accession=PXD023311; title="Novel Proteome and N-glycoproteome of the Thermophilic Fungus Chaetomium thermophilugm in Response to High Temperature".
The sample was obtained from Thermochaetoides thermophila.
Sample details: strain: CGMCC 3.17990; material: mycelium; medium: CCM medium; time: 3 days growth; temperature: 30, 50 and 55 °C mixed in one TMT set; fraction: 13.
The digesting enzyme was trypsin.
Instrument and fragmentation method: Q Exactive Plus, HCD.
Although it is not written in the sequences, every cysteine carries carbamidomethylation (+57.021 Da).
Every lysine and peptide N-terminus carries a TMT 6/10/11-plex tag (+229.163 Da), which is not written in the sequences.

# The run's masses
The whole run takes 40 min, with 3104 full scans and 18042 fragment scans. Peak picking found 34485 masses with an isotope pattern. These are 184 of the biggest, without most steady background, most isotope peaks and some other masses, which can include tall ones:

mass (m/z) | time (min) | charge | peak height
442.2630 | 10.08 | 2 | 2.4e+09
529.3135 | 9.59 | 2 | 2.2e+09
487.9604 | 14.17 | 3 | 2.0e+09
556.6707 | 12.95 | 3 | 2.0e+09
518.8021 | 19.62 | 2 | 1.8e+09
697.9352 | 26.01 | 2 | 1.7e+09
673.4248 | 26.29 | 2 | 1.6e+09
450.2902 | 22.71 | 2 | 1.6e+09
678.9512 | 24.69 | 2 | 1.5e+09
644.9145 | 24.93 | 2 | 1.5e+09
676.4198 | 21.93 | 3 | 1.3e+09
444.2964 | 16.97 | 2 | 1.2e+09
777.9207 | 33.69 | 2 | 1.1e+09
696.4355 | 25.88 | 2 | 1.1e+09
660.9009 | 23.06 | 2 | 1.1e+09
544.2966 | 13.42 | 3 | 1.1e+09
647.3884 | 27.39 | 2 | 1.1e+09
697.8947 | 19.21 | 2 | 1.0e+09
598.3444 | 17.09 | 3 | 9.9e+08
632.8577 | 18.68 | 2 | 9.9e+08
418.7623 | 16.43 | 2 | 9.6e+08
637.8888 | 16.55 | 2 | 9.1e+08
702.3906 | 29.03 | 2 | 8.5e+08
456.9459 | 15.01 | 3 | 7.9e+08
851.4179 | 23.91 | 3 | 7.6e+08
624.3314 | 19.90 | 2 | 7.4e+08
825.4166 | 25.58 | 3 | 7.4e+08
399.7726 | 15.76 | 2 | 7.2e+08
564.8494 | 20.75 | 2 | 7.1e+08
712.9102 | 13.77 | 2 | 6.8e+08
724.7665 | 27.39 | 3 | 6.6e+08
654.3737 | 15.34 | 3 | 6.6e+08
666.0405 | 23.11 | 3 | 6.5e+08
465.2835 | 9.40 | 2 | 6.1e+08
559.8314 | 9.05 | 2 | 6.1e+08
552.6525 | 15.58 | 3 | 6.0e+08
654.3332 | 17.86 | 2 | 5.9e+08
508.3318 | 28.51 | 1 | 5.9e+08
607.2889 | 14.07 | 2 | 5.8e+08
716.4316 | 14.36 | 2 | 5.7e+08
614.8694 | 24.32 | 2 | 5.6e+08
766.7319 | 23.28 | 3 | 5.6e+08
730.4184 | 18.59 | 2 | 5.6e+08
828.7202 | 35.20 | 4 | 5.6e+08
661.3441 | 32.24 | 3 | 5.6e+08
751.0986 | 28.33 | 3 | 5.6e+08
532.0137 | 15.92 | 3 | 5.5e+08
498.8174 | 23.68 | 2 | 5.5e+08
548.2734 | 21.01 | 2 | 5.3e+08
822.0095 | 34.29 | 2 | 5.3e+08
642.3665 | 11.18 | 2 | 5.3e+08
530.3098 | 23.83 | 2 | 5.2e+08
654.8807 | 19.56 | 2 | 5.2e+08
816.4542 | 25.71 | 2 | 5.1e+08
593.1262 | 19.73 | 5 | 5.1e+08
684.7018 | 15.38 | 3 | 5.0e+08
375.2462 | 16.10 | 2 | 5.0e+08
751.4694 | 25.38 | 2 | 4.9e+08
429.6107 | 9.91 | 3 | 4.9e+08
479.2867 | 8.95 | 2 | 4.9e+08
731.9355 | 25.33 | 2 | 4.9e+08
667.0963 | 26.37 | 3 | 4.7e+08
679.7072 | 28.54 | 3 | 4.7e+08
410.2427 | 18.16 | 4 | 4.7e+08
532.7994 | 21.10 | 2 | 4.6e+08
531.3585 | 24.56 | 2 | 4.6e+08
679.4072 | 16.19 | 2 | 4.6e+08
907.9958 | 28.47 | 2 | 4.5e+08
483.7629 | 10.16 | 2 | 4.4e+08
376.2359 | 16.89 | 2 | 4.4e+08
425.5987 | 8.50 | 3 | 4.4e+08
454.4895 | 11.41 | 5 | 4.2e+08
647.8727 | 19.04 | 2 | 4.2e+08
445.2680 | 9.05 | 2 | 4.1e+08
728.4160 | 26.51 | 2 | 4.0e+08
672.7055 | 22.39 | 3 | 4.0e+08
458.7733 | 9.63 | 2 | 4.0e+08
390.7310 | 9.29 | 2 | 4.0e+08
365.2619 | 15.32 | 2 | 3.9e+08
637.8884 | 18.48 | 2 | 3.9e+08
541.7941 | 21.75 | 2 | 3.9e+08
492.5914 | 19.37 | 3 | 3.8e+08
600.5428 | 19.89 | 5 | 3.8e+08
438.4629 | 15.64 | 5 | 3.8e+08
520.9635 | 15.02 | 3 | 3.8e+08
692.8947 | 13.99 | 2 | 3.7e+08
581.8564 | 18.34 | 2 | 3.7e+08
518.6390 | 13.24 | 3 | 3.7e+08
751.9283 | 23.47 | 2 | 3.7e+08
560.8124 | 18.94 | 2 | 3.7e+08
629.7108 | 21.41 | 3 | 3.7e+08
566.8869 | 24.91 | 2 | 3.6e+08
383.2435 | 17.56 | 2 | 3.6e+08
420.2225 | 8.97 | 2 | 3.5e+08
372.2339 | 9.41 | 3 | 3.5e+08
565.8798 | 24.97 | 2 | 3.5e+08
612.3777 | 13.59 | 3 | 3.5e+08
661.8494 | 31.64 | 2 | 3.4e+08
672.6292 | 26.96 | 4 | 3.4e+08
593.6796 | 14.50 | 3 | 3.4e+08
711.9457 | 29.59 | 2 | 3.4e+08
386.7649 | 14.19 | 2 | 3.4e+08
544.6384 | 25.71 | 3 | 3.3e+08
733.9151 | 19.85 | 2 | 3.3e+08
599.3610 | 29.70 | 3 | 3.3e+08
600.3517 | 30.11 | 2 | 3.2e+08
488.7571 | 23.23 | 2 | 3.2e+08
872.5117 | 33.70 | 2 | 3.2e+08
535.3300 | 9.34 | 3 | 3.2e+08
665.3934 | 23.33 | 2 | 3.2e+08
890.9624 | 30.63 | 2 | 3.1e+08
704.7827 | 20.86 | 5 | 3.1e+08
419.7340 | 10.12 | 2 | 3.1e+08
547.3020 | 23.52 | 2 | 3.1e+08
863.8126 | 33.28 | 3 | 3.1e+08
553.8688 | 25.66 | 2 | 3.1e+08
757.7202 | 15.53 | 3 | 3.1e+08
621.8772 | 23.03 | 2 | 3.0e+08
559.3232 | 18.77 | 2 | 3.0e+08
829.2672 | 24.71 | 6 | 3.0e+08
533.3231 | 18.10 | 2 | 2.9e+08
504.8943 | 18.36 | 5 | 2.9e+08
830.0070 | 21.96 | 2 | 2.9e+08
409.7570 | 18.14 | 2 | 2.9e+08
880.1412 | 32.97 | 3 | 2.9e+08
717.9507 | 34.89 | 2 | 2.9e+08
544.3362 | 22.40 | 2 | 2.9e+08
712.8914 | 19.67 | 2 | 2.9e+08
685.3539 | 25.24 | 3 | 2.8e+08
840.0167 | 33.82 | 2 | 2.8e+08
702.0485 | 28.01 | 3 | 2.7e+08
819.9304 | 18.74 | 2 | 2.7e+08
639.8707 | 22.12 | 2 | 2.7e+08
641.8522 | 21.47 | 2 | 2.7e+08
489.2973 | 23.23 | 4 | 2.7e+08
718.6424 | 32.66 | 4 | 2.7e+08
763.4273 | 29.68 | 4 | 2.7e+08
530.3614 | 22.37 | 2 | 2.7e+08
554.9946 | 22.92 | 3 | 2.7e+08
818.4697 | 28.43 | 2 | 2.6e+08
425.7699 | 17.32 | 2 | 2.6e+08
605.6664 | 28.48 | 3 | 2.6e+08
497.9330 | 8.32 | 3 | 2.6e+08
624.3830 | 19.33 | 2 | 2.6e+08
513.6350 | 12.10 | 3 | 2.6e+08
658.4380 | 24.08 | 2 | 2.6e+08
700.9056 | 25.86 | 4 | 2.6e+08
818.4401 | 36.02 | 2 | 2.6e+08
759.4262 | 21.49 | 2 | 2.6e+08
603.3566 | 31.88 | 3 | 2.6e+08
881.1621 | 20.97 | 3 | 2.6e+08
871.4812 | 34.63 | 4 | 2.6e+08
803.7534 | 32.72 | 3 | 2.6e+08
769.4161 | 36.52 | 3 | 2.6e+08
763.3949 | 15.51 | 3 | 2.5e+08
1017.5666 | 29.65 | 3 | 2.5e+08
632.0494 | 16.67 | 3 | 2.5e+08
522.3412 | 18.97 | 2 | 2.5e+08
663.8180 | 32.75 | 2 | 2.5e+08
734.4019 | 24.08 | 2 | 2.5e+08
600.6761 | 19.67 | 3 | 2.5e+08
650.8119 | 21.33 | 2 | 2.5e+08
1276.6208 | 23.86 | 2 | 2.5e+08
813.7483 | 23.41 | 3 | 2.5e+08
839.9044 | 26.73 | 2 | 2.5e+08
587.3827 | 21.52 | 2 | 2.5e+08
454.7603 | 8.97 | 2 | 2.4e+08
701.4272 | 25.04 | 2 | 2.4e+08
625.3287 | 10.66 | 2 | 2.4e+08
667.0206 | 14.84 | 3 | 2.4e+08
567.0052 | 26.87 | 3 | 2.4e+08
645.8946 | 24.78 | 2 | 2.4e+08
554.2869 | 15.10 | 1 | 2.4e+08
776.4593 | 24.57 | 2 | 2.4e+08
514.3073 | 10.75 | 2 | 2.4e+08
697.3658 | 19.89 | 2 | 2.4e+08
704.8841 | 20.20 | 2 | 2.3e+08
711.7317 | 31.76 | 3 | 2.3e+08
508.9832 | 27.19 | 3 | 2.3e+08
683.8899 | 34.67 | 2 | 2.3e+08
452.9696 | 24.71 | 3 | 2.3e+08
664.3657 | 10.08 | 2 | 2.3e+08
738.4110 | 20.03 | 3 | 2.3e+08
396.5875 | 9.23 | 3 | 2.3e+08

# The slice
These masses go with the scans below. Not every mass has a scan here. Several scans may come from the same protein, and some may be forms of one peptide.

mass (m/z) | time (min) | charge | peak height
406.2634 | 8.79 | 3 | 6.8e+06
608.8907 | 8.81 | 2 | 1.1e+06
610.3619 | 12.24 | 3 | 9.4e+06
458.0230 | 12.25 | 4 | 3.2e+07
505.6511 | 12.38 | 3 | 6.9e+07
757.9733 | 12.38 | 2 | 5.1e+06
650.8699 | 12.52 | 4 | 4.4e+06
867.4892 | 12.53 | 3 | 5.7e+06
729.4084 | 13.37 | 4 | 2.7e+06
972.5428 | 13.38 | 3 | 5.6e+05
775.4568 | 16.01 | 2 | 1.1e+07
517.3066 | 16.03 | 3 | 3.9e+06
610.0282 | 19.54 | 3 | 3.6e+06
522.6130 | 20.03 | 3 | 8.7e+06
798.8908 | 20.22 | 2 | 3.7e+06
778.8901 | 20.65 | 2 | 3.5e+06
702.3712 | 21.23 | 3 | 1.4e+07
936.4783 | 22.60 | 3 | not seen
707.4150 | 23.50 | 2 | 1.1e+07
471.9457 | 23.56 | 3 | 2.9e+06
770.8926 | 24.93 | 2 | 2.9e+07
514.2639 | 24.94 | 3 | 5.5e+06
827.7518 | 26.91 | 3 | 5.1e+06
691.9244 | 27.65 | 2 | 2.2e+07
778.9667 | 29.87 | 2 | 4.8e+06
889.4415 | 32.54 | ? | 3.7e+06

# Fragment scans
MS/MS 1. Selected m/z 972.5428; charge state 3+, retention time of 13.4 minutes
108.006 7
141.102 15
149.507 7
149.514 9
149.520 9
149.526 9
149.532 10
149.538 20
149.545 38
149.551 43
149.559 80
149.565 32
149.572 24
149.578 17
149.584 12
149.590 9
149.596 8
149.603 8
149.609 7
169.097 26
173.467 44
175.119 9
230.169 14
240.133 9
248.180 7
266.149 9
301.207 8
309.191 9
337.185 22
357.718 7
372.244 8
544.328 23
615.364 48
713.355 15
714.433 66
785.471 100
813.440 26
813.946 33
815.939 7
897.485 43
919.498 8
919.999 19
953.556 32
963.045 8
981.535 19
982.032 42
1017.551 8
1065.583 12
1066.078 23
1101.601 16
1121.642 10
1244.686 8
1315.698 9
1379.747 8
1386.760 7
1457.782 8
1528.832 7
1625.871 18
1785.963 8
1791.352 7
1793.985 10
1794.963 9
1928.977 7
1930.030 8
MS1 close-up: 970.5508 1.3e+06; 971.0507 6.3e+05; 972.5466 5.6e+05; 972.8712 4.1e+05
Best candidate: AATAAVAPAPAPAPAAAASSKPTQPDR via the M+1 peak
P(correct): 99%
From: Nuclear segregation protein (Bfr1)-like protein (CTHT_0030150, G0S3P7, Chaetomium thermophilum)
Ion assignments: 141.102 [int. AP-CO], 169.097 [int. AP], 175.119 [y(1)], 230.169 [tag ion], 240.133 [int. APA], 266.149 [int. PAP], 301.207 [b(1)], 337.185 [int. APAP], 372.244 [b(2)], 544.328 [b(4)], 615.364 [b(5)], 713.355 [y(6)], 714.433 [b(6)], 785.471 [b(7)], 813.440 [y(14)++], 813.946 [y(14)++ 13C], 897.485 [y(16)++], 953.556 [b(9)], 981.535 [y(18)++], 982.032 [y(18)++ 13C], 1065.583 [y(20)++], 1066.078 [y(20)++ 13C], 1121.642 [b(11)], 1244.686 [y(9)], 1315.698 [y(10)], 1386.760 [y(11)], 1457.782 [y(12)], 1528.832 [y(13)], 1625.871 [y(14)], 1793.985 [y(16)]

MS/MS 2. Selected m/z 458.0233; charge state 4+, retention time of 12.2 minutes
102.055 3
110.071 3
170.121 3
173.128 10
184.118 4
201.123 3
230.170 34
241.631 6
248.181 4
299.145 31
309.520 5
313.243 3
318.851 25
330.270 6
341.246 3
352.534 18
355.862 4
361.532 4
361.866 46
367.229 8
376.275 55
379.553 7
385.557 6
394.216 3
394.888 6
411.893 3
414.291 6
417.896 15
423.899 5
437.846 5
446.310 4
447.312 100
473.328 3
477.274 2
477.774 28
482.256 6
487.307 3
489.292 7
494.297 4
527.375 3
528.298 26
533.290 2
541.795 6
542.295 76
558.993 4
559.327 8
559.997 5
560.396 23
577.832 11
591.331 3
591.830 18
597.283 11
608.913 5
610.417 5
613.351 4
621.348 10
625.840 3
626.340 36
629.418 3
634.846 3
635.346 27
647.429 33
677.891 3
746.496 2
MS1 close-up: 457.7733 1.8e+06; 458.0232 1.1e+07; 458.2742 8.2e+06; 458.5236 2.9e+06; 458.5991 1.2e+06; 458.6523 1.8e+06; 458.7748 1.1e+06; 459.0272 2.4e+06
Best candidate: HDDKEVSLAK
P(correct): 99%
From: 26S proteasome regulatory subunit 8 homolog (CTHT_0007690, G0RYS1, Chaetomium thermophilum)
Ion assignments: 102.055 [imm. E], 110.071 [imm. H], 173.128 [int. SL-CO], 184.118 [b(1)++], 201.123 [int. SL], 230.170 [tag ion], 241.631 [b(2)++], 299.145 [b(3)++], 318.851 [b(4)+++], 361.866 [b(5)+++], 367.229 [b(1)], 376.275 [y(1)], 394.888 [b(6)+++], 423.899 [b(7)+++], 447.312 [y(2)], 477.774 [b(4)++], 482.256 [b(2)], 487.307 [int. KE], 533.290 [b(5)-H2O++], 542.295 [b(5)++], 560.396 [y(3)], 591.830 [b(6)++], 597.283 [b(3)], 626.340 [b(7)-H2O++], 629.418 [y(4)-H2O], 635.346 [b(7)++], 647.429 [y(4)], 746.496 [y(5)]

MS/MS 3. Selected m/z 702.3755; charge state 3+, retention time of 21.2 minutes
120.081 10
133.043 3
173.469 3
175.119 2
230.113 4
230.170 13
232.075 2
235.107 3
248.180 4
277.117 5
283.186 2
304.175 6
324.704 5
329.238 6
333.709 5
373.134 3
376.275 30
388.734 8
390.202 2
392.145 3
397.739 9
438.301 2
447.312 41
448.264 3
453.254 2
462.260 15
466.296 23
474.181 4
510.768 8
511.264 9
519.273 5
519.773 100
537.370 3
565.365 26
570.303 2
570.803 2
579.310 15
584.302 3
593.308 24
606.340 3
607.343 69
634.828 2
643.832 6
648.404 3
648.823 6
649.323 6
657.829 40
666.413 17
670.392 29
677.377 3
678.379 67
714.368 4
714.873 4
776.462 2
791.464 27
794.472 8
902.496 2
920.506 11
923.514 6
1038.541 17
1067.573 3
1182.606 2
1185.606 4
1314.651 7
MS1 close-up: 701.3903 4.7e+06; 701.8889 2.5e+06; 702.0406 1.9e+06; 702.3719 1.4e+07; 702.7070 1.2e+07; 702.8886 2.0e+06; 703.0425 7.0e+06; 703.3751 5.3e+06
Best candidate: VHVTQEDFELACAK
P(correct): 99%
From: 26S proteasome regulatory subunit 8 homolog (CTHT_0007690, G0RYS1, Chaetomium thermophilum)
Ion assignments: 120.081 [imm. F], 133.043 [imm. C(cam)], 230.113 [int. TQ], 230.170 [tag ion], 232.075 [int. AC], 277.117 [int. FE], 283.186 [b(3)++], 304.175 [y(3)++], 324.704 [b(4)-H2O++], 329.238 [b(1)], 333.709 [b(4)++], 373.134 [int. QED], 376.275 [y(1)], 388.734 [b(5)-H2O++], 390.202 [int. FEL], 392.145 [int. EDF], 397.739 [b(5)++], 438.301 [a(2)], 447.312 [y(2)], 453.254 [b(6)-H2O++], 462.260 [b(6)++], 466.296 [b(2)], 474.181 [int. TQED], 510.768 [b(7)-H2O++], 511.264 [b(7)-NH3++], 519.773 [b(7)++], 537.370 [a(3)], 565.365 [b(3)], 584.302 [b(8)-H2O++], 593.308 [b(8)++], 607.343 [y(3)], 648.404 [b(4)-H2O], 648.823 [b(9)-H2O++], 649.323 [b(9)-H2O++ 13C], 657.829 [b(9)++], 666.413 [b(4)], 678.379 [y(4)], 714.368 [b(10)++], 714.873 [b(10)++ 13C], 776.462 [b(5)-H2O], 791.464 [y(5)], 794.472 [b(5)], 902.496 [y(6)-H2O], 920.506 [y(6)], 923.514 [b(6)], 1038.541 [b(7)], 1067.573 [y(7)], 1182.606 [y(8)], 1185.606 [b(8)], 1314.651 [b(9)]

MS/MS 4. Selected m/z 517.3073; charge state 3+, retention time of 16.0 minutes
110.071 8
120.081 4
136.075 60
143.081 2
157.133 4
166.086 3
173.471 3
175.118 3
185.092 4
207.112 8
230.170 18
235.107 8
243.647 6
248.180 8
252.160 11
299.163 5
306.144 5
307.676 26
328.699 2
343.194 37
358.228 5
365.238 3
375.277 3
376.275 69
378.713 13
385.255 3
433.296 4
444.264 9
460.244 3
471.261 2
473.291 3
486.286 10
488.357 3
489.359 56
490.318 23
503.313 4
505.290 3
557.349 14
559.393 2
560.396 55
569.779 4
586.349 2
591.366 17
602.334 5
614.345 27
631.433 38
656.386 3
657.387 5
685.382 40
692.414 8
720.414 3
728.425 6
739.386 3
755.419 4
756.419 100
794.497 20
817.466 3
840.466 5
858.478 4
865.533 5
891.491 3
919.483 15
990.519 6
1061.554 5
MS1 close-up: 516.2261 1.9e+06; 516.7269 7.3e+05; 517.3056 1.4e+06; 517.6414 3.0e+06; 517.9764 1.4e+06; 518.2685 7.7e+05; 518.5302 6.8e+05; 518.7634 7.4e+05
Best candidate: QQQAAYAAIK
P(correct): 99%
From: Nuclear segregation protein (Bfr1)-like protein (CTHT_0030150, G0S3P7, Chaetomium thermophilum)
Ion assignments: 136.075 [imm. Y], 143.081 [int. AA], 207.112 [int. AY-CO], 230.170 [tag ion], 235.107 [int. AY], 306.144 [int. AAY], 358.228 [b(1)], 376.275 [y(1)], 486.286 [b(2)], 489.359 [y(2)], 560.396 [y(3)], 586.349 [a(3)], 614.345 [b(3)], 631.433 [y(4)], 657.387 [a(4)], 685.382 [b(4)], 728.425 [a(5)], 739.386 [b(5)-NH3], 756.419 [b(5)], 794.497 [y(5)], 865.533 [y(6)], 891.491 [a(6)], 919.483 [b(6)], 990.519 [b(7)], 1061.554 [b(8)]

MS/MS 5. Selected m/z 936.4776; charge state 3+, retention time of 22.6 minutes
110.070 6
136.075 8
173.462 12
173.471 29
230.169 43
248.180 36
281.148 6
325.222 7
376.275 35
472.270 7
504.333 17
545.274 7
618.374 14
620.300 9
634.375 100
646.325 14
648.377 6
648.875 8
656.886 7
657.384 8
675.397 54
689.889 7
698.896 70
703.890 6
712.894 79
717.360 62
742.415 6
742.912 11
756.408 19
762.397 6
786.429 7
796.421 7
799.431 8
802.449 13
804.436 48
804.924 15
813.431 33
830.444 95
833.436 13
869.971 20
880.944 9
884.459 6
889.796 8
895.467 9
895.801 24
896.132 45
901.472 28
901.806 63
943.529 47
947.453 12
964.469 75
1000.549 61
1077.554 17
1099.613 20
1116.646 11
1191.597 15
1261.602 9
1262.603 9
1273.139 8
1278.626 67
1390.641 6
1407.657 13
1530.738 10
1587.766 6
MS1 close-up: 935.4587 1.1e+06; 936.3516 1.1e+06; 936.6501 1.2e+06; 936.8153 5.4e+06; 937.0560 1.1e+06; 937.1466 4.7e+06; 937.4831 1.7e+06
Best candidate: no reliable match

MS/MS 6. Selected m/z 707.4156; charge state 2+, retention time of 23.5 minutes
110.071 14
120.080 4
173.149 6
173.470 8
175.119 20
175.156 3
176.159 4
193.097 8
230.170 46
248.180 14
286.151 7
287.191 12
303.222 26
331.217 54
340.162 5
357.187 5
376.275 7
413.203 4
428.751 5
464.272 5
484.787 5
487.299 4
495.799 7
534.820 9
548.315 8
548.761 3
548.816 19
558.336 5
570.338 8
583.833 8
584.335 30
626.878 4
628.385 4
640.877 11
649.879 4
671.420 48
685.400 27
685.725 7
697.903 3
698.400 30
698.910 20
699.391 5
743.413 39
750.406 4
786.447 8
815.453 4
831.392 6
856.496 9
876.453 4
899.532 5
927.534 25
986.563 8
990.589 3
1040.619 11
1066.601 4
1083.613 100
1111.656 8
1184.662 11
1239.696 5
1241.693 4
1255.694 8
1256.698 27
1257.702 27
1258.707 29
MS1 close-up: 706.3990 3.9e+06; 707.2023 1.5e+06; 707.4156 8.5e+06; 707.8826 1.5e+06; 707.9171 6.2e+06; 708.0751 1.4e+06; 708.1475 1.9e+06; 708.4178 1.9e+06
Best candidate: TPSLDLALAQR
P(correct): 99%
From: Small ribosomal subunit protein mS29 (CTHT_0057250, G0SCH5, Chaetomium thermophilum)
Ion assignments: 175.119 [y(1)], 230.170 [tag ion], 286.151 [y(2)-NH3], 303.222 [a(1)], 331.217 [b(1)], 357.187 [y(3)-NH3], 413.203 [int. PSLD], 487.299 [y(4)], 558.336 [y(5)], 628.385 [b(4)], 671.420 [y(6)], 698.910 [parent-NH3++], 743.413 [b(5)], 786.447 [y(7)], 856.496 [b(6)], 899.532 [y(8)], 927.534 [b(7)], 986.563 [y(9)], 1040.619 [b(8)], 1083.613 [y(10)], 1111.656 [b(9)]

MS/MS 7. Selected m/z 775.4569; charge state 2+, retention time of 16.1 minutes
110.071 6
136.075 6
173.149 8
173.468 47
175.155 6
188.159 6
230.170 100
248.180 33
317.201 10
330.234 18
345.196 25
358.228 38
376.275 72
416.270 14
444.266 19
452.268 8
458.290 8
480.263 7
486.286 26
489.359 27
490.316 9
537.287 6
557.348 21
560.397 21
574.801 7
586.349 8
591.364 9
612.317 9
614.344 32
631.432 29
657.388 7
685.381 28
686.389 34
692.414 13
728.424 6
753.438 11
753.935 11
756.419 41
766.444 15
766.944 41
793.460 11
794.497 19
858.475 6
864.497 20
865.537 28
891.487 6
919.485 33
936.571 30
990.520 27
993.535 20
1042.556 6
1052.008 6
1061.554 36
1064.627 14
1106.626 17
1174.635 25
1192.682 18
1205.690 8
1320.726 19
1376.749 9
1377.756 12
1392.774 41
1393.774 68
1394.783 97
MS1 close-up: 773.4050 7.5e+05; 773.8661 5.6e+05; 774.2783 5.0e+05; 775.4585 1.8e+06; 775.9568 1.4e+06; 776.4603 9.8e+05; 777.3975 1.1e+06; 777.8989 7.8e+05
Same neutral mass as scan 4, at another charge and at about the same time. The peaks in common include that scan's b(7), b(8), y(1), y(2), y(3), y(4), y(5) and y(6).
Best candidate: QQQAAYAAIK
P(correct): 99%
From: Nuclear segregation protein (Bfr1)-like protein (CTHT_0030150, G0S3P7, Chaetomium thermophilum)
Ion assignments: 136.075 [imm. Y], 230.170 [tag ion], 330.234 [a(1)], 358.228 [b(1)], 376.275 [y(1)], 458.290 [a(2)], 486.286 [b(2)], 489.359 [y(2)], 560.397 [y(3)], 586.349 [a(3)], 614.344 [b(3)], 631.432 [y(4)], 657.388 [a(4)], 685.381 [b(4)], 728.424 [a(5)], 756.419 [b(5)], 766.944 [parent-NH3++], 794.497 [y(5)], 865.537 [y(6)], 891.487 [a(6)], 919.485 [b(6)], 936.571 [y(7)], 990.520 [b(7)], 1061.554 [b(8)], 1064.627 [y(8)], 1174.635 [b(9)], 1192.682 [y(9)]

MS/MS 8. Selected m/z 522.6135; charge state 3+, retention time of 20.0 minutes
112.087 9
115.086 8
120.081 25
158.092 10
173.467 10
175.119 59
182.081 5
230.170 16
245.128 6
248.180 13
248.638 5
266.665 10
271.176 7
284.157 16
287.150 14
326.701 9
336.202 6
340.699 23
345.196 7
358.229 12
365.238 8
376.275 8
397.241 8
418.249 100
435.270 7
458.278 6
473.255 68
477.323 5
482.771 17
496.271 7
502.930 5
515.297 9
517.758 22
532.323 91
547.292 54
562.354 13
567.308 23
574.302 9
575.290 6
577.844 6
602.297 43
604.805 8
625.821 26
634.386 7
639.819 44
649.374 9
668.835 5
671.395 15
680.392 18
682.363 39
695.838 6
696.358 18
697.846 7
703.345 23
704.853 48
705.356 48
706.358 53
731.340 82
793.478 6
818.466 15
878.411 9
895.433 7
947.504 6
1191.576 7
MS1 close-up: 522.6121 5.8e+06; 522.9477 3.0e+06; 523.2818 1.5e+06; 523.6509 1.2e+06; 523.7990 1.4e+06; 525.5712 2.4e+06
Best candidate: QDEEFRPFIR
P(correct): 99%
From: GPI inositol-deacylase winged helix domain-containing protein (CTHT_0070780, G0SFH0, Chaetomium thermophilum)
Ion assignments: 112.087 [imm. R-NH3], 120.081 [imm. F], 158.092 [y(1)-NH3], 175.119 [y(1)], 230.170 [tag ion], 245.128 [int. PF], 266.665 [y(4)++], 271.176 [y(2)-NH3], 336.202 [y(5)-NH3++], 358.229 [b(1)], 418.249 [y(6)++], 435.270 [y(3)], 473.255 [b(2)], 482.771 [y(7)++], 515.297 [y(4)-NH3], 517.758 [b(6)++], 532.323 [y(4)], 547.292 [y(8)++], 574.302 [a(3)], 602.297 [b(3)], 604.805 [y(9)++], 639.819 [b(8)++], 671.395 [y(5)-NH3], 696.358 [b(9)++], 703.345 [a(4)], 731.340 [b(4)], 818.466 [y(6)-NH3], 878.411 [b(5)], 947.504 [y(7)-NH3], 1191.576 [y(9)-NH3]

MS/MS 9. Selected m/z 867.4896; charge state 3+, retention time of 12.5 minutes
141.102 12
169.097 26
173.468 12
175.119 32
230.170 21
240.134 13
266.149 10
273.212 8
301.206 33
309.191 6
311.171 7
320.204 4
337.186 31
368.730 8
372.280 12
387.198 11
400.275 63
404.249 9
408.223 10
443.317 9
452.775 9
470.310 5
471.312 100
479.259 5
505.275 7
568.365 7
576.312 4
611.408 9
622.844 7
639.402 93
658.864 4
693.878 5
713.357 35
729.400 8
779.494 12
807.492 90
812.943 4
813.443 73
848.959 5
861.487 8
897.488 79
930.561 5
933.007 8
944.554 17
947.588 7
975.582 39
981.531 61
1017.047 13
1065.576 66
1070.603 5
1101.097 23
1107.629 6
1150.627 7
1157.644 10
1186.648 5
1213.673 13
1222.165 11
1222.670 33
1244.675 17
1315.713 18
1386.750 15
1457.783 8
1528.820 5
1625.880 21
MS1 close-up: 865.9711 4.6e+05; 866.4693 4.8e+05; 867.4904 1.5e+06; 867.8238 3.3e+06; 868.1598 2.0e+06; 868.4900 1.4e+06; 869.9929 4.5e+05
Best candidate: AVAPAPAPAPAAAASSKPTQPDR
P(correct): 99%
From: Nuclear segregation protein (Bfr1)-like protein (CTHT_0030150, G0S3P7, Chaetomium thermophilum)
Ion assignments: 141.102 [int. AP-CO], 169.097 [int. AP], 175.119 [y(1)], 230.170 [tag ion], 240.134 [int. APA], 266.149 [int. PAP], 273.212 [a(1)], 301.206 [b(1)], 311.171 [int. APAA], 337.186 [int. APAP], 372.280 [a(2)], 387.198 [y(3)], 400.275 [b(2)], 408.223 [int. PAPAA], 443.317 [a(3)], 471.312 [b(3)], 479.259 [int. PAPAAA], 505.275 [int. PAPAPA], 568.365 [b(4)], 611.408 [a(5)], 622.844 [y(9)++], 639.402 [b(5)], 693.878 [y(11)++], 713.357 [y(6)], 729.400 [y(12)++], 779.494 [a(7)], 807.492 [b(7)], 813.443 [y(14)++], 848.959 [y(15)++], 861.487 [parent-H2O+++], 897.488 [y(16)++], 933.007 [y(17)++], 944.554 [b(17)++], 947.588 [a(9)], 975.582 [b(9)], 981.531 [y(18)++], 1017.047 [y(19)++], 1065.576 [y(20)++], 1101.097 [y(21)++], 1107.629 [b(20)++], 1150.627 [y(22)++], 1157.644 [y(8)], 1213.673 [b(22)++], 1244.675 [y(9)], 1315.713 [y(10)], 1386.750 [y(11)], 1457.783 [y(12)], 1528.820 [y(13)], 1625.880 [y(14)]

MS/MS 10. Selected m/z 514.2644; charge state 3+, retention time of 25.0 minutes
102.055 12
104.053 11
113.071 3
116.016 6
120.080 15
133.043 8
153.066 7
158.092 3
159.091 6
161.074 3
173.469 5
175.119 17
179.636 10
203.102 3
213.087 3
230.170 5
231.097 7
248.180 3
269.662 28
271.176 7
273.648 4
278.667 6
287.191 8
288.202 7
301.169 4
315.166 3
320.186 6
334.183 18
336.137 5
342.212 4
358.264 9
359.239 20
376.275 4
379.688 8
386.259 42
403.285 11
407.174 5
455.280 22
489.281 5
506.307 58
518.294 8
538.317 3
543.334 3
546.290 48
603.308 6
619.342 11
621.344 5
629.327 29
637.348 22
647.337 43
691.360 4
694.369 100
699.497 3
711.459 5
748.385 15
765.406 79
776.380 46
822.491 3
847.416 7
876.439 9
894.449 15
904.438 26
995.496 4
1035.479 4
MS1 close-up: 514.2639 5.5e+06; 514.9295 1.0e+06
Best candidate: GVCTEAGMFALR
P(correct): 99%
From: 26S proteasome regulatory subunit 8 homolog (CTHT_0007690, G0RYS1, Chaetomium thermophilum)
Ion assignments: 102.055 [imm. E], 104.053 [imm. M], 120.080 [imm. F], 133.043 [imm. C(cam)], 158.092 [y(1)-NH3], 175.119 [y(1)], 203.102 [int. TE-CO], 213.087 [int. TE-H2O], 230.170 [tag ion], 231.097 [int. TE], 271.176 [y(2)-NH3], 287.191 [b(1)], 288.202 [y(2)], 336.137 [int. GMF], 342.212 [y(3)-NH3], 358.264 [a(2)], 359.239 [y(3)], 386.259 [b(2)], 407.174 [int. AGMF], 489.281 [y(4)-NH3], 506.307 [y(4)], 518.294 [a(3)], 546.290 [b(3)], 619.342 [a(4)], 629.327 [b(4)-H2O], 637.348 [y(5)], 647.337 [b(4)], 694.369 [y(6)], 748.385 [y(7)-NH3], 765.406 [y(7)], 776.380 [b(5)], 847.416 [b(6)], 876.439 [y(8)-H2O], 894.449 [y(8)], 904.438 [b(7)], 995.496 [y(9)], 1035.479 [b(8)]

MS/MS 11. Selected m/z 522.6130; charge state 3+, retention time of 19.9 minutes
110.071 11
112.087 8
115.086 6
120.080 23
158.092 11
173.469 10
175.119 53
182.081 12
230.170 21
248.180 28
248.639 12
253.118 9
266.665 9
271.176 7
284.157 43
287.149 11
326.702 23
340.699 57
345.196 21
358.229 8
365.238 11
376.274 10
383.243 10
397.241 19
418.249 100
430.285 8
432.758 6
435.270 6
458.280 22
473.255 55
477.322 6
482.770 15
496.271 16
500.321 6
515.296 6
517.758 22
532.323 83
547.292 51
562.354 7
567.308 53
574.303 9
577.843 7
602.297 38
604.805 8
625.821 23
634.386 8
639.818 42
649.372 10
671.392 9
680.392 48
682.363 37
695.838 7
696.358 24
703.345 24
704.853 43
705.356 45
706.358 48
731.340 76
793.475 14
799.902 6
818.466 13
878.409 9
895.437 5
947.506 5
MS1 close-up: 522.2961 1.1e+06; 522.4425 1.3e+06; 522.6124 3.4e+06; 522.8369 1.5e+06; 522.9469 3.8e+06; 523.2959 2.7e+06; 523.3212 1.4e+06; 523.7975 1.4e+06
The same precursor as scan 8 and at about the same time. Recurring here: scan 8's y(1), y(3), y(4), y(4)++, y(6)++, y(7)++, y(8)++ and y(9)++.
Best candidate: QDEEFRPFIR
P(correct): 99%
From: GPI inositol-deacylase winged helix domain-containing protein (CTHT_0070780, G0SFH0, Chaetomium thermophilum)
Ion assignments: 112.087 [imm. R-NH3], 120.080 [imm. F], 158.092 [y(1)-NH3], 175.119 [y(1)], 230.170 [tag ion], 266.665 [y(4)++], 271.176 [y(2)-NH3], 358.229 [b(1)], 418.249 [y(6)++], 435.270 [y(3)], 473.255 [b(2)], 482.770 [y(7)++], 515.296 [y(4)-NH3], 517.758 [b(6)++], 532.323 [y(4)], 547.292 [y(8)++], 574.303 [a(3)], 602.297 [b(3)], 604.805 [y(9)++], 639.818 [b(8)++], 671.392 [y(5)-NH3], 696.358 [b(9)++], 703.345 [a(4)], 731.340 [b(4)], 818.466 [y(6)-NH3], 878.409 [b(5)], 947.506 [y(7)-NH3]

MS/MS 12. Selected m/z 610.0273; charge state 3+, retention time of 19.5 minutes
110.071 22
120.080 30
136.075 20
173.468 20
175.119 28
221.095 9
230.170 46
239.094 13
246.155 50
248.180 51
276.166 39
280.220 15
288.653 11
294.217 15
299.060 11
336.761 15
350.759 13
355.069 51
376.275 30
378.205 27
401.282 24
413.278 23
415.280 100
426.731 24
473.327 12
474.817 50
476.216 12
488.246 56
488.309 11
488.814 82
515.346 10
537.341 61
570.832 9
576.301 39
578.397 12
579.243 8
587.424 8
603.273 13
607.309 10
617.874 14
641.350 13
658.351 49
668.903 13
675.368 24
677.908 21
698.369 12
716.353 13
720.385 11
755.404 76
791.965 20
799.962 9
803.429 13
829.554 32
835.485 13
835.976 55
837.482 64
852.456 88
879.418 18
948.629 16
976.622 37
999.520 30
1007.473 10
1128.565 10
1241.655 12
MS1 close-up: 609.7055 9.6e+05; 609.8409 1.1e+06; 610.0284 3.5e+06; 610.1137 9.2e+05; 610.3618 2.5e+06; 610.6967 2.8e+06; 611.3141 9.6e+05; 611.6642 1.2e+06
Best candidate: KIEFPPPSVEAR
P(correct): 99%
From: 26S proteasome regulatory subunit 8 homolog (CTHT_0007690, G0RYS1, Chaetomium thermophilum)
Ion assignments: 120.080 [imm. F], 175.119 [y(1)], 230.170 [tag ion], 246.155 [y(2)], 294.217 [b(1)++], 350.759 [b(2)++], 378.205 [y(7)++], 415.280 [b(3)++], 426.731 [y(8)++], 488.814 [b(4)++], 537.341 [b(5)++], 587.424 [b(1)], 607.309 [int. PPPSVE], 658.351 [y(6)], 668.903 [b(8)-H2O++], 677.908 [b(8)++], 755.404 [y(7)], 791.965 [b(10)++], 829.554 [b(3)], 852.456 [y(8)], 948.629 [a(4)], 976.622 [b(4)], 999.520 [y(9)], 1128.565 [y(10)], 1241.655 [y(11)]

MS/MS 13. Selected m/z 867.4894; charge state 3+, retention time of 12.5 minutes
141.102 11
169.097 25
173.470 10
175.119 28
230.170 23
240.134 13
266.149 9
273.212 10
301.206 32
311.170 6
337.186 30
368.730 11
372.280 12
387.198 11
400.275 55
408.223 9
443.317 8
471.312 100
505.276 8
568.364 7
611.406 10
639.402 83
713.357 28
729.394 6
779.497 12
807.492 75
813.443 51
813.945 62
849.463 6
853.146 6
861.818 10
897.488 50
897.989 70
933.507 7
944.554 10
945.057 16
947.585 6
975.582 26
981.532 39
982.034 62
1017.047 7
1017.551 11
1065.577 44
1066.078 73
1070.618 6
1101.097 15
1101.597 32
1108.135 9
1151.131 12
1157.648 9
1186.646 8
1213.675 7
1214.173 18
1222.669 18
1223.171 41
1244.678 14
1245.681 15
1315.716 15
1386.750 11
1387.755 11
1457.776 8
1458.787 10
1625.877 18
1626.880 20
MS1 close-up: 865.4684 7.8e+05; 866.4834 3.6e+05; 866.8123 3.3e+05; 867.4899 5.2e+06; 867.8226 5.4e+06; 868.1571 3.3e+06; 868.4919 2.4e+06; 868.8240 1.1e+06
Same precursor as scan 9 and at about the same time. Recurring here: that scan's y(12)++, y(14), y(14)++, y(16)++, y(18)++, y(19)++, y(20)++ and y(21)++.
Best candidate: AVAPAPAPAPAAAASSKPTQPDR
P(correct): 99%
From: Nuclear segregation protein (Bfr1)-like protein (CTHT_0030150, G0S3P7, Chaetomium thermophilum)
Ion assignments: 141.102 [int. AP-CO], 169.097 [int. AP], 175.119 [y(1)], 230.170 [tag ion], 240.134 [int. APA], 266.149 [int. PAP], 273.212 [a(1)], 301.206 [b(1)], 311.170 [int. APAA], 337.186 [int. APAP], 372.280 [a(2)], 387.198 [y(3)], 400.275 [b(2)], 408.223 [int. PAPAA], 443.317 [a(3)], 471.312 [b(3)], 505.276 [int. PAPAPA], 568.364 [b(4)], 611.406 [a(5)], 639.402 [b(5)], 713.357 [y(6)], 729.394 [y(12)++], 779.497 [a(7)], 807.492 [b(7)], 813.443 [y(14)++], 813.945 [y(14)++ 13C], 861.818 [parent-NH3+++], 897.488 [y(16)++], 897.989 [y(16)++ 13C], 944.554 [b(17)++], 945.057 [b(17)++ 13C], 947.585 [a(9)], 975.582 [b(9)], 981.532 [y(18)++], 982.034 [y(18)++ 13C], 1017.047 [y(19)++], 1017.551 [y(19)++ 13C], 1065.577 [y(20)++], 1066.078 [y(20)++ 13C], 1070.618 [y(7)], 1101.097 [y(21)++], 1101.597 [y(21)++ 13C], 1157.648 [y(8)], 1213.675 [b(22)++], 1214.173 [b(22)++ 13C], 1244.678 [y(9)], 1245.681 [y(9) 13C], 1315.716 [y(10)], 1386.750 [y(11)], 1387.755 [y(11) 13C], 1457.776 [y(12)], 1458.787 [y(12) 13C], 1625.877 [y(14)], 1626.880 [y(14) 13C]

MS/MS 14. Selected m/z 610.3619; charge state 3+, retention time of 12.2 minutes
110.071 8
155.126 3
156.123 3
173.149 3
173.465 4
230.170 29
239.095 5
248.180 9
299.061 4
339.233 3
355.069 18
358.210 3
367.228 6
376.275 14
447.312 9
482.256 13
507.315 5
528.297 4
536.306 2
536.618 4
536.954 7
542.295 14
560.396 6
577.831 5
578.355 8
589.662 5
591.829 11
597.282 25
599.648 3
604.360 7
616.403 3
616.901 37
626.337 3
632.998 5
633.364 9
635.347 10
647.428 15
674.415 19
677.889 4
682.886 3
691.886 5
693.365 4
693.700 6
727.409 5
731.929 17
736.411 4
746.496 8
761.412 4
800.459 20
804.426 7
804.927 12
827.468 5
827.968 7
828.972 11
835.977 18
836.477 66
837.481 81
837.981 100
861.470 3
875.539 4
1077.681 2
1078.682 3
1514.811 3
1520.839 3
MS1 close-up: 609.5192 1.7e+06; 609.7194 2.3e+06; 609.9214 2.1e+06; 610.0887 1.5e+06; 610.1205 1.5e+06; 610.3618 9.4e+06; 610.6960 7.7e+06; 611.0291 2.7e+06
The same neutral mass as scan 2, in a different charge state and at about the same time. Shared peaks include that scan's b(5)++, b(6)++, b(7)++, y(1), y(2), y(3), y(4) and y(5).
Best candidate: HDDKEVSLAK
P(correct): 99%
From: 26S proteasome regulatory subunit 8 homolog (CTHT_0007690, G0RYS1, Chaetomium thermophilum)
Ion assignments: 110.071 [imm. H], 230.170 [tag ion], 339.233 [a(1)], 367.228 [b(1)], 376.275 [y(1)], 447.312 [y(2)], 482.256 [b(2)], 542.295 [b(5)++], 560.396 [y(3)], 591.829 [b(6)++], 597.282 [b(3)], 604.360 [parent-H2O+++], 616.901 [y(7)++], 626.337 [b(7)-H2O++], 635.347 [b(7)++], 647.428 [y(4)], 674.415 [y(8)++], 682.886 [b(8)-H2O++], 691.886 [b(8)++], 727.409 [b(9)++], 731.929 [y(9)++], 746.496 [y(5)], 875.539 [y(6)]

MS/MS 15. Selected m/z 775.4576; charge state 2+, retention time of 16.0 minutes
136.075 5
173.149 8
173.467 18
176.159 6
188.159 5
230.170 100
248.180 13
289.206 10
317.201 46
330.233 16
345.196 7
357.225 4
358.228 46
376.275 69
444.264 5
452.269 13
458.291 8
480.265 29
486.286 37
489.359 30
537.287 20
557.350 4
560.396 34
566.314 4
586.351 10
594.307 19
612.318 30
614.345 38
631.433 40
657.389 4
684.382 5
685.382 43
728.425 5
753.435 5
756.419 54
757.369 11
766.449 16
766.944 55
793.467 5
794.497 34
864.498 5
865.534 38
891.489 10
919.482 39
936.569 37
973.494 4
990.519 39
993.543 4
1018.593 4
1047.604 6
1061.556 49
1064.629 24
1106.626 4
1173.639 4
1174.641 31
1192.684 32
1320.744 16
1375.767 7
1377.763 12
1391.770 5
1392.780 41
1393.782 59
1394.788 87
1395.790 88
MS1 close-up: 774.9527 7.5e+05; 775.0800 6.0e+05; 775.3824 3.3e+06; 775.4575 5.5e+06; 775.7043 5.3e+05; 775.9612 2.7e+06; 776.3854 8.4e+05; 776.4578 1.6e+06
Same neutral mass as scan 4, at another charge and at about the same time. Recurring here: that scan's b(7), b(8), y(1), y(2), y(3), y(4), y(5) and y(6).
Best candidate: QQQAAYAAIK
P(correct): 99%
From: Nuclear segregation protein (Bfr1)-like protein (CTHT_0030150, G0S3P7, Chaetomium thermophilum)
Ion assignments: 136.075 [imm. Y], 230.170 [tag ion], 330.233 [a(1)], 358.228 [b(1)], 376.275 [y(1)], 458.291 [a(2)], 486.286 [b(2)], 489.359 [y(2)], 560.396 [y(3)], 586.351 [a(3)], 614.345 [b(3)], 631.433 [y(4)], 657.389 [a(4)], 685.382 [b(4)], 728.425 [a(5)], 756.419 [b(5)], 766.449 [parent-H2O++], 766.944 [parent-NH3++], 794.497 [y(5)], 865.534 [y(6)], 891.489 [a(6)], 919.482 [b(6)], 936.569 [y(7)], 973.494 [b(7)-NH3], 990.519 [b(7)], 1047.604 [y(8)-NH3], 1061.556 [b(8)], 1064.629 [y(8)], 1174.641 [b(9)], 1192.684 [y(9)]

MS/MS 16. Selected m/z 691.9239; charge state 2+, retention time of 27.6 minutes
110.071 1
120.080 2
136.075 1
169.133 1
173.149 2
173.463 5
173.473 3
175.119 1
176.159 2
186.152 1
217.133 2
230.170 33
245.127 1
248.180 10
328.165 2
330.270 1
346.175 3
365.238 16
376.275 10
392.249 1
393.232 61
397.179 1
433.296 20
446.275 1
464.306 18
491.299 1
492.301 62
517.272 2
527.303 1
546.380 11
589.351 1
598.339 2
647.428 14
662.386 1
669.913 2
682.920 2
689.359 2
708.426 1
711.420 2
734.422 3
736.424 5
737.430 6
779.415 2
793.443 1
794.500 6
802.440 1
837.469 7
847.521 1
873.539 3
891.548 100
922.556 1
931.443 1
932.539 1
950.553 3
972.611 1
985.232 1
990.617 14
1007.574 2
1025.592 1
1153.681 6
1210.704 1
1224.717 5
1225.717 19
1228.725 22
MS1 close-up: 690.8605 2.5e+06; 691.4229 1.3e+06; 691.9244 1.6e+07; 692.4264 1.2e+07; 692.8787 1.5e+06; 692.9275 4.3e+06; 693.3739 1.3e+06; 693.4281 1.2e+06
Best candidate: YVPFTIGK
P(correct): 99%
From: GPI inositol-deacylase winged helix domain-containing protein (CTHT_0070780, G0SFH0, Chaetomium thermophilum)
Ion assignments: 120.080 [imm. F], 136.075 [imm. Y], 217.133 [int. PF-CO], 230.170 [tag ion], 245.127 [int. PF], 328.165 [int. PFT-H2O], 346.175 [int. PFT], 365.238 [a(1)], 376.275 [y(1)], 393.232 [b(1)], 433.296 [y(2)], 446.275 [y(6)++], 464.306 [a(2)], 492.301 [b(2)], 546.380 [y(3)], 589.351 [b(3)], 647.428 [y(4)], 682.920 [parent-H2O++], 708.426 [a(4)], 736.424 [b(4)], 794.500 [y(5)], 837.469 [b(5)], 873.539 [y(6)-H2O], 891.548 [y(6)], 922.556 [a(6)], 932.539 [b(6)-H2O], 950.553 [b(6)], 972.611 [y(7)-H2O], 990.617 [y(7)], 1007.574 [b(7)]

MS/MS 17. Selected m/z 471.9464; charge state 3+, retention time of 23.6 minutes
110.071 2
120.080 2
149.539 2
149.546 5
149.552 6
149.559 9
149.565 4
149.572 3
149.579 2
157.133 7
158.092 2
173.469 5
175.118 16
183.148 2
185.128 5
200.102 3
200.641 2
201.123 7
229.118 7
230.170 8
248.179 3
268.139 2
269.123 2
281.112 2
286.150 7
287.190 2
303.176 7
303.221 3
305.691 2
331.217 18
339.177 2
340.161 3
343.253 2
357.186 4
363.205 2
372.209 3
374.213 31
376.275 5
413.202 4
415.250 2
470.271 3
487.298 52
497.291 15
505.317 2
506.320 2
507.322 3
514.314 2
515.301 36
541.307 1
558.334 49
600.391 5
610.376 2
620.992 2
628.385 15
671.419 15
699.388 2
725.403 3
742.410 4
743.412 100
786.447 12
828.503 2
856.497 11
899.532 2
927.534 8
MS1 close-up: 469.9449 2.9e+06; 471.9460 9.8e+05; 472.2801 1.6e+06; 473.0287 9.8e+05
Same neutral mass as scan 6, in a different charge state and at about the same time. Shared peaks include that scan's b(6), b(7), y(1), y(4), y(5), y(6), y(7) and y(8).
Best candidate: TPSLDLALAQR
P(correct): 99%
From: Small ribosomal subunit protein mS29 (CTHT_0057250, G0SCH5, Chaetomium thermophilum)
Ion assignments: 157.133 [int. LA-CO], 158.092 [y(1)-NH3], 175.118 [y(1)], 185.128 [int. LA], 200.102 [int. AQ], 201.123 [int. SL], 229.118 [int. LD], 230.170 [tag ion], 286.150 [y(2)-NH3], 303.176 [y(2)], 303.221 [a(1)], 331.217 [b(1)], 357.186 [y(3)-NH3], 374.213 [y(3)], 413.202 [int. PSLD], 470.271 [y(4)-NH3], 487.298 [y(4)], 497.291 [b(3)-H2O], 515.301 [b(3)], 541.307 [y(5)-NH3], 558.334 [y(5)], 600.391 [a(4)], 610.376 [b(4)-H2O], 628.385 [b(4)], 671.419 [y(6)], 725.403 [b(5)-H2O], 743.412 [b(5)], 786.447 [y(7)], 828.503 [a(6)], 856.497 [b(6)], 899.532 [y(8)], 927.534 [b(7)]

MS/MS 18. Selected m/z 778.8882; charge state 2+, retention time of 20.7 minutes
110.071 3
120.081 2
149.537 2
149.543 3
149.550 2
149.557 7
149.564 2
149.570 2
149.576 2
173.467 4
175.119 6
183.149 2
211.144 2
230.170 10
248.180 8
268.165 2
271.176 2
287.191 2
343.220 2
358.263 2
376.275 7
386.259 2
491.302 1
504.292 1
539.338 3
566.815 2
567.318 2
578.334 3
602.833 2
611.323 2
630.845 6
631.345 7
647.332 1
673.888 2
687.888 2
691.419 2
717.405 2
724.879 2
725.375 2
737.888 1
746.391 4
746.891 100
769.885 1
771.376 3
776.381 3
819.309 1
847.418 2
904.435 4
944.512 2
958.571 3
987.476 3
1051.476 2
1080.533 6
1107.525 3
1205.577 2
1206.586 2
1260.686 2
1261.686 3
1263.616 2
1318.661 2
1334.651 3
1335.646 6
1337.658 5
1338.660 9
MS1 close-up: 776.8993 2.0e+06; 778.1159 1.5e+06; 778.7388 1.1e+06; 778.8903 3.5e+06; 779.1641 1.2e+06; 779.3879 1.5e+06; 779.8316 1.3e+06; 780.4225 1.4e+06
Relative to scan 10, this peptide measures about 15.99 Da heavier. The peaks in common include scan 10's b(1), b(2), b(4), b(5), b(6), b(7) and y(1). Moved by the same mass: scan 10's b(8) to 1051.476.
Best candidate: GVCTEAGM[Oxidation]FALR
P(correct): 90%
From: 26S proteasome regulatory subunit 8 homolog (CTHT_0007690, G0RYS1, Chaetomium thermophilum)
Ion assignments: 120.081 [imm. F], 175.119 [y(1)], 230.170 [tag ion], 271.176 [y(2)-NH3], 287.191 [b(1)], 358.263 [a(2)], 386.259 [b(2)], 647.332 [b(4)], 717.405 [y(7)-CH4SO], 746.891 [parent-CH4SO++], 769.885 [parent-H2O++], 776.381 [b(5)], 847.418 [b(6)], 904.435 [b(7)], 987.476 [b(8)-CH4SO], 1051.476 [b(8)], 1107.525 [y(10)-CH4SO], 1205.577 [b(10)-CH4SO], 1206.586 [y(11)-CH4SO], 1318.661 [b(11)-CH4SO]

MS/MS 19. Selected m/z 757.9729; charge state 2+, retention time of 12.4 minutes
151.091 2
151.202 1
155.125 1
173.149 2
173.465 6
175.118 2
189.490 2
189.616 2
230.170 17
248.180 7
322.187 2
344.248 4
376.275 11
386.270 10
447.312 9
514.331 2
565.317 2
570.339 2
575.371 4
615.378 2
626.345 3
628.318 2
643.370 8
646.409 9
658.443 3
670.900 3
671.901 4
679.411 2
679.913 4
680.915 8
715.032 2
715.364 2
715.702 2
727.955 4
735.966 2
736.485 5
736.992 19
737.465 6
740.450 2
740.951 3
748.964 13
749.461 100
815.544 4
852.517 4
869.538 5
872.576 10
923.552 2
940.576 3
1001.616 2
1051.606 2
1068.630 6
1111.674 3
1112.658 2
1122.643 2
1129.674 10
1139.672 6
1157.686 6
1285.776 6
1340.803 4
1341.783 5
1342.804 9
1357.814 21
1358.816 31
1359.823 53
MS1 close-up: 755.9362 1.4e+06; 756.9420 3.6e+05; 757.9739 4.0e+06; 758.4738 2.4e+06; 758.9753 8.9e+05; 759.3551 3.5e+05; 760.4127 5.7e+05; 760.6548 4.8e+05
Best candidate: RQELIAQAK
P(correct): 99%
From: Nuclear segregation protein (Bfr1)-like protein (CTHT_0030150, G0S3P7, Chaetomium thermophilum)
Ion assignments: 230.170 [tag ion], 376.275 [y(1)], 386.270 [b(1)], 447.312 [y(2)], 514.331 [b(2)], 570.339 [b(8)++], 575.371 [y(3)], 615.378 [a(3)], 626.345 [b(3)-NH3], 643.370 [b(3)], 646.409 [y(4)], 748.964 [parent-H2O++], 749.461 [parent-NH3++], 852.517 [b(5)-NH3], 869.538 [b(5)], 872.576 [y(6)], 923.552 [b(6)-NH3], 940.576 [b(6)], 1001.616 [y(7)], 1051.606 [b(7)-NH3], 1068.630 [b(7)], 1111.674 [y(8)-H2O], 1112.658 [y(8)-NH3], 1122.643 [b(8)-NH3], 1129.674 [y(8)], 1139.672 [b(8)]

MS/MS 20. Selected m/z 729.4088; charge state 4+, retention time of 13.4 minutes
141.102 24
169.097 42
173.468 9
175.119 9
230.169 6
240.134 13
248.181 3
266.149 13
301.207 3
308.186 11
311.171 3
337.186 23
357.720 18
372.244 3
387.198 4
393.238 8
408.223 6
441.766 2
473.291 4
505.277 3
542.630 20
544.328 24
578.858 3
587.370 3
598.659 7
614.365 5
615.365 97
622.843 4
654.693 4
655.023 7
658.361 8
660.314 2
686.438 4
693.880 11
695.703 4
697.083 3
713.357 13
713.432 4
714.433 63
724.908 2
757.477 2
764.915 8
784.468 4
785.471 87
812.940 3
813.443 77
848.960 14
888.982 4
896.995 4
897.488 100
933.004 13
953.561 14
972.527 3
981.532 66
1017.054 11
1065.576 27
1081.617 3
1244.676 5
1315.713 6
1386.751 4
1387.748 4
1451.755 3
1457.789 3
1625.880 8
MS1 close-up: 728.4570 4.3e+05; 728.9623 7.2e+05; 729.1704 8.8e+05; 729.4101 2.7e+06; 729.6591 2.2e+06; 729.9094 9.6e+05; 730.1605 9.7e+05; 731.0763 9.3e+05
Against scan 9, this peptide measures about 314.16 Da heavier. Shared peaks include scan 9's y(14), y(14)++, y(15)++, y(16)++, y(17)++, y(18)++, y(19)++ and y(20)++. Shifted by that mass: that scan's b(2) to 714.433 (b(6) here), b(3) to 785.471 (b(7) here), b(5) to 953.561 (b(9) here).
Best candidate: AATAAVAPAPAPAPAAAASSKPTQPDR
P(correct): 99%
From: Nuclear segregation protein (Bfr1)-like protein (CTHT_0030150, G0S3P7, Chaetomium thermophilum)
Ion assignments: 141.102 [int. AP-CO], 169.097 [int. AP], 175.119 [y(1)], 230.169 [tag ion], 240.134 [int. APA], 266.149 [int. PAP], 301.207 [b(1)], 311.171 [int. APAA], 337.186 [int. APAP], 372.244 [b(2)], 387.198 [y(3)], 408.223 [int. PAPAA], 473.291 [b(3)], 505.277 [int. PAPAPA], 542.630 [y(14)+++], 544.328 [b(4)], 587.370 [a(5)], 598.659 [y(16)+++], 615.365 [b(5)], 622.843 [y(9)++], 654.693 [y(18)+++], 655.023 [y(18)+++ 13C], 658.361 [y(10)++], 686.438 [a(6)], 693.880 [y(11)++], 713.357 [y(6)], 714.433 [b(6)], 724.908 [parent-H2O++++], 757.477 [a(7)], 764.915 [y(13)++], 785.471 [b(7)], 813.443 [y(14)++], 848.960 [y(15)++], 888.982 [y(16)-NH3++], 897.488 [y(16)++], 933.004 [y(17)++], 953.561 [b(9)], 972.527 [y(18)-H2O++], 981.532 [y(18)++], 1017.054 [y(19)++], 1065.576 [y(20)++], 1244.676 [y(9)], 1315.713 [y(10)], 1386.751 [y(11)], 1387.748 [y(11) 13C], 1457.789 [y(12)], 1625.880 [y(14)]

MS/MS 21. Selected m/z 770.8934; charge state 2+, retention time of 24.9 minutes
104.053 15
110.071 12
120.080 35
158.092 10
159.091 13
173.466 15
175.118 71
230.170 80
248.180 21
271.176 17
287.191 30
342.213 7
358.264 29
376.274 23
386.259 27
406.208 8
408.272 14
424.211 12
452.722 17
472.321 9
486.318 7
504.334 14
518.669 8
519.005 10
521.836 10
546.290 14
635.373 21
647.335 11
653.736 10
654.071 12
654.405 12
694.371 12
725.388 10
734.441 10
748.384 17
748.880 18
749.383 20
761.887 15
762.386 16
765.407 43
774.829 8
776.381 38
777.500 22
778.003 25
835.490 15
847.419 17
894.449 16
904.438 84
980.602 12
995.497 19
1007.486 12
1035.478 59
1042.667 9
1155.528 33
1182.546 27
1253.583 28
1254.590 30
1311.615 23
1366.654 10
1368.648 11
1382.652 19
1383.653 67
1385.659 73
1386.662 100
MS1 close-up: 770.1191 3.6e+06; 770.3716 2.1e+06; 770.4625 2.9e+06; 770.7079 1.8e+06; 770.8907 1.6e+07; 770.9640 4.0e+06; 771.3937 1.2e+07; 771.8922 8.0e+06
Same neutral mass as scan 10, in a different charge state and at about the same time. The peaks in common include scan 10's b(6), b(7), b(8), y(1), y(6), y(7), y(8) and y(9).
Best candidate: GVCTEAGMFALR
P(correct): 99%
From: 26S proteasome regulatory subunit 8 homolog (CTHT_0007690, G0RYS1, Chaetomium thermophilum)
Ion assignments: 104.053 [imm. M], 120.080 [imm. F], 158.092 [y(1)-NH3], 175.118 [y(1)], 230.170 [tag ion], 271.176 [y(2)-NH3], 287.191 [b(1)], 342.213 [y(3)-NH3], 358.264 [a(2)], 386.259 [b(2)], 546.290 [b(3)], 647.335 [b(4)], 694.371 [y(6)], 748.384 [y(7)-NH3], 761.887 [parent-H2O++], 762.386 [parent-NH3++], 765.407 [y(7)], 776.381 [b(5)], 847.419 [b(6)], 894.449 [y(8)], 904.438 [b(7)], 995.497 [y(9)], 1007.486 [a(8)], 1035.478 [b(8)], 1155.528 [y(10)], 1182.546 [b(9)], 1253.583 [b(10)], 1254.590 [y(11)]

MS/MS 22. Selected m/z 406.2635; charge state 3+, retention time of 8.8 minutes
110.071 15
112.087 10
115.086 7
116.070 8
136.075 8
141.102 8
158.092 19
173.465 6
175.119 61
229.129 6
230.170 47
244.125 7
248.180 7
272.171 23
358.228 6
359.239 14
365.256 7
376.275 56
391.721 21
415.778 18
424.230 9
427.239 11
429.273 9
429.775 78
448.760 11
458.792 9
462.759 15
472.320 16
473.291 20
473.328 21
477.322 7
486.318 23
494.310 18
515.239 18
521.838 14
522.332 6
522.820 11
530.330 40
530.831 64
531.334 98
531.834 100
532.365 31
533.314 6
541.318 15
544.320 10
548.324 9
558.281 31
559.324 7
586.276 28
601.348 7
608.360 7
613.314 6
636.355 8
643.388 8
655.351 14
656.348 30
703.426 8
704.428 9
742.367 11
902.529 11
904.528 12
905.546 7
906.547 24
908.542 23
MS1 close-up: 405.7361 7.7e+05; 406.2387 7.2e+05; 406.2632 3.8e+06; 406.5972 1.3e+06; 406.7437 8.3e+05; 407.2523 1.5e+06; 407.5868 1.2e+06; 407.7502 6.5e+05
Best candidate: AKAEIAR
P(correct): 99%
From: Nuclear segregation protein (Bfr1)-like protein (CTHT_0030150, G0S3P7, Chaetomium thermophilum)
Ion assignments: 112.087 [imm. R-NH3], 158.092 [y(1)-NH3], 175.119 [y(1)], 229.129 [y(2)-NH3], 230.170 [tag ion], 359.239 [y(3)], 365.256 [b(3)++], 429.775 [b(4)++], 458.792 [y(6)++], 486.318 [b(5)++], 521.838 [b(6)++], 559.324 [y(5)]

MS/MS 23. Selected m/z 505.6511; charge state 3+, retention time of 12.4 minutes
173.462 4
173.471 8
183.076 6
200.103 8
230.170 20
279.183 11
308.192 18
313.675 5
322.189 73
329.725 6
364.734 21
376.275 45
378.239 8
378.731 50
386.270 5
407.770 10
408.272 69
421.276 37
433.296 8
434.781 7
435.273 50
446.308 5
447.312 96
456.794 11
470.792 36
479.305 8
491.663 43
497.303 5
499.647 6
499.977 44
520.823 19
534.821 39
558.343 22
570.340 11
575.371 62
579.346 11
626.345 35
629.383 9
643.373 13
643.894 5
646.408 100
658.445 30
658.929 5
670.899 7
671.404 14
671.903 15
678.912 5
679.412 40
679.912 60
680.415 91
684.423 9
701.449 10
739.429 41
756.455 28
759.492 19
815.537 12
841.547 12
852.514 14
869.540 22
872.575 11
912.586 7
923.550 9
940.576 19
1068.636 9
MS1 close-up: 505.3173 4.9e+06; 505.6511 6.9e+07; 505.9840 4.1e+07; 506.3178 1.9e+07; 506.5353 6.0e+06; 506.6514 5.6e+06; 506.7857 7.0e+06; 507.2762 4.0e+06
The same neutral mass as scan 19, in a different charge state and at about the same time. Recurring here: that scan's b(6), b(7), b(8)++, y(1), y(2), y(3), y(4) and y(6).
Best candidate: RQELIAQAK
P(correct): 99%
From: Nuclear segregation protein (Bfr1)-like protein (CTHT_0030150, G0S3P7, Chaetomium thermophilum)
Ion assignments: 200.103 [int. AQ], 230.170 [tag ion], 313.675 [b(3)-NH3++], 322.189 [b(3)++], 376.275 [y(1)], 378.731 [b(4)++], 386.270 [b(1)], 435.273 [b(5)++], 447.312 [y(2)], 470.792 [b(6)++], 497.303 [b(2)-NH3], 499.647 [parent-H2O+++], 499.977 [parent-NH3+++], 534.821 [b(7)++], 558.343 [y(3)-NH3], 570.340 [b(8)++], 575.371 [y(3)], 626.345 [b(3)-NH3], 629.383 [y(4)-NH3], 643.373 [b(3)], 646.408 [y(4)], 739.429 [b(4)-NH3], 756.455 [b(4)], 759.492 [y(5)], 841.547 [a(5)], 852.514 [b(5)-NH3], 869.540 [b(5)], 872.575 [y(6)], 912.586 [a(6)], 923.550 [b(6)-NH3], 940.576 [b(6)], 1068.636 [b(7)]

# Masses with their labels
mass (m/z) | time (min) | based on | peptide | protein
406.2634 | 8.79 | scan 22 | AKAEIAR | Nuclear segregation protein (Bfr1)-like protein (G0S3P7)
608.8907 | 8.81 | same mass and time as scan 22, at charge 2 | AKAEIAR | Nuclear segregation protein (Bfr1)-like protein (G0S3P7)
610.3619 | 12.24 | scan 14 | HDDKEVSLAK | 26S proteasome regulatory subunit 8 homolog (G0RYS1)
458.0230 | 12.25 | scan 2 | HDDKEVSLAK | 26S proteasome regulatory subunit 8 homolog (G0RYS1)
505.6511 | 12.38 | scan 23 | RQELIAQAK | Nuclear segregation protein (Bfr1)-like protein (G0S3P7)
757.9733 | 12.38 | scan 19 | RQELIAQAK | Nuclear segregation protein (Bfr1)-like protein (G0S3P7)
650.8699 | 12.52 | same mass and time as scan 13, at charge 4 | AVAPAPAPAPAAAASSKPTQPDR | Nuclear segregation protein (Bfr1)-like protein (G0S3P7)
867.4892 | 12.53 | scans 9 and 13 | AVAPAPAPAPAAAASSKPTQPDR | Nuclear segregation protein (Bfr1)-like protein (G0S3P7)
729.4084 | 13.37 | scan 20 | AATAAVAPAPAPAPAAAASSKPTQPDR | Nuclear segregation protein (Bfr1)-like protein (G0S3P7)
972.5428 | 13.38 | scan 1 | AATAAVAPAPAPAPAAAASSKPTQPDR via the M+1 peak | Nuclear segregation protein (Bfr1)-like protein (G0S3P7)
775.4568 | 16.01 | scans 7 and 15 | QQQAAYAAIK | Nuclear segregation protein (Bfr1)-like protein (G0S3P7)
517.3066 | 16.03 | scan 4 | QQQAAYAAIK | Nuclear segregation protein (Bfr1)-like protein (G0S3P7)
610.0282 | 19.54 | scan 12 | KIEFPPPSVEAR | 26S proteasome regulatory subunit 8 homolog (G0RYS1)
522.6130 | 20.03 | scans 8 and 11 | QDEEFRPFIR | GPI inositol-deacylase winged helix domain-containing protein (G0SFH0)
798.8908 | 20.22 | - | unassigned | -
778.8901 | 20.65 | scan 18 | GVCTEAGM[Oxidation]FALR | 26S proteasome regulatory subunit 8 homolog (G0RYS1)
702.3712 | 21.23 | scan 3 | VHVTQEDFELACAK | 26S proteasome regulatory subunit 8 homolog (G0RYS1)
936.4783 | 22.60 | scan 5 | unassigned | -
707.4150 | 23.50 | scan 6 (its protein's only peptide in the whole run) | TPSLDLALAQR | Small ribosomal subunit protein mS29 (G0SCH5) (rests on one peptide)
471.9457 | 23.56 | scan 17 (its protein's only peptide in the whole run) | TPSLDLALAQR | Small ribosomal subunit protein mS29 (G0SCH5) (rests on one peptide)
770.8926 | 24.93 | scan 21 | GVCTEAGMFALR | 26S proteasome regulatory subunit 8 homolog (G0RYS1)
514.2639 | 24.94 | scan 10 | GVCTEAGMFALR | 26S proteasome regulatory subunit 8 homolog (G0RYS1)
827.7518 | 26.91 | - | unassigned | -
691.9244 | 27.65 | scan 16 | YVPFTIGK | GPI inositol-deacylase winged helix domain-containing protein (G0SFH0)
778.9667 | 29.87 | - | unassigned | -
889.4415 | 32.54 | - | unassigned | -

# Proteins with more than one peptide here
- Scans 1, 4, 7, 9, 13, 15, 19, 20, 22 and 23: 5 peptides of Nuclear segregation protein (Bfr1)-like protein (CTHT_0030150, G0S3P7, Chaetomium thermophilum). These scans cover residues 2-28, 73-81, 238-247 and 442-448 of its 506 residues.
- Scans 2, 3, 10, 12, 14, 18 and 21: 4 peptides of 26S proteasome regulatory subunit 8 homolog (CTHT_0007690, G0RYS1, Chaetomium thermophilum). These scans cover residues 297-308, 344-355, 359-372 and 377-386 of its 389 residues.
- Scans 8, 11 and 16: 2 peptides of GPI inositol-deacylase winged helix domain-containing protein (CTHT_0070780, G0SFH0, Chaetomium thermophilum). These scans cover residues 106-115 and 175-182 of its 413 residues.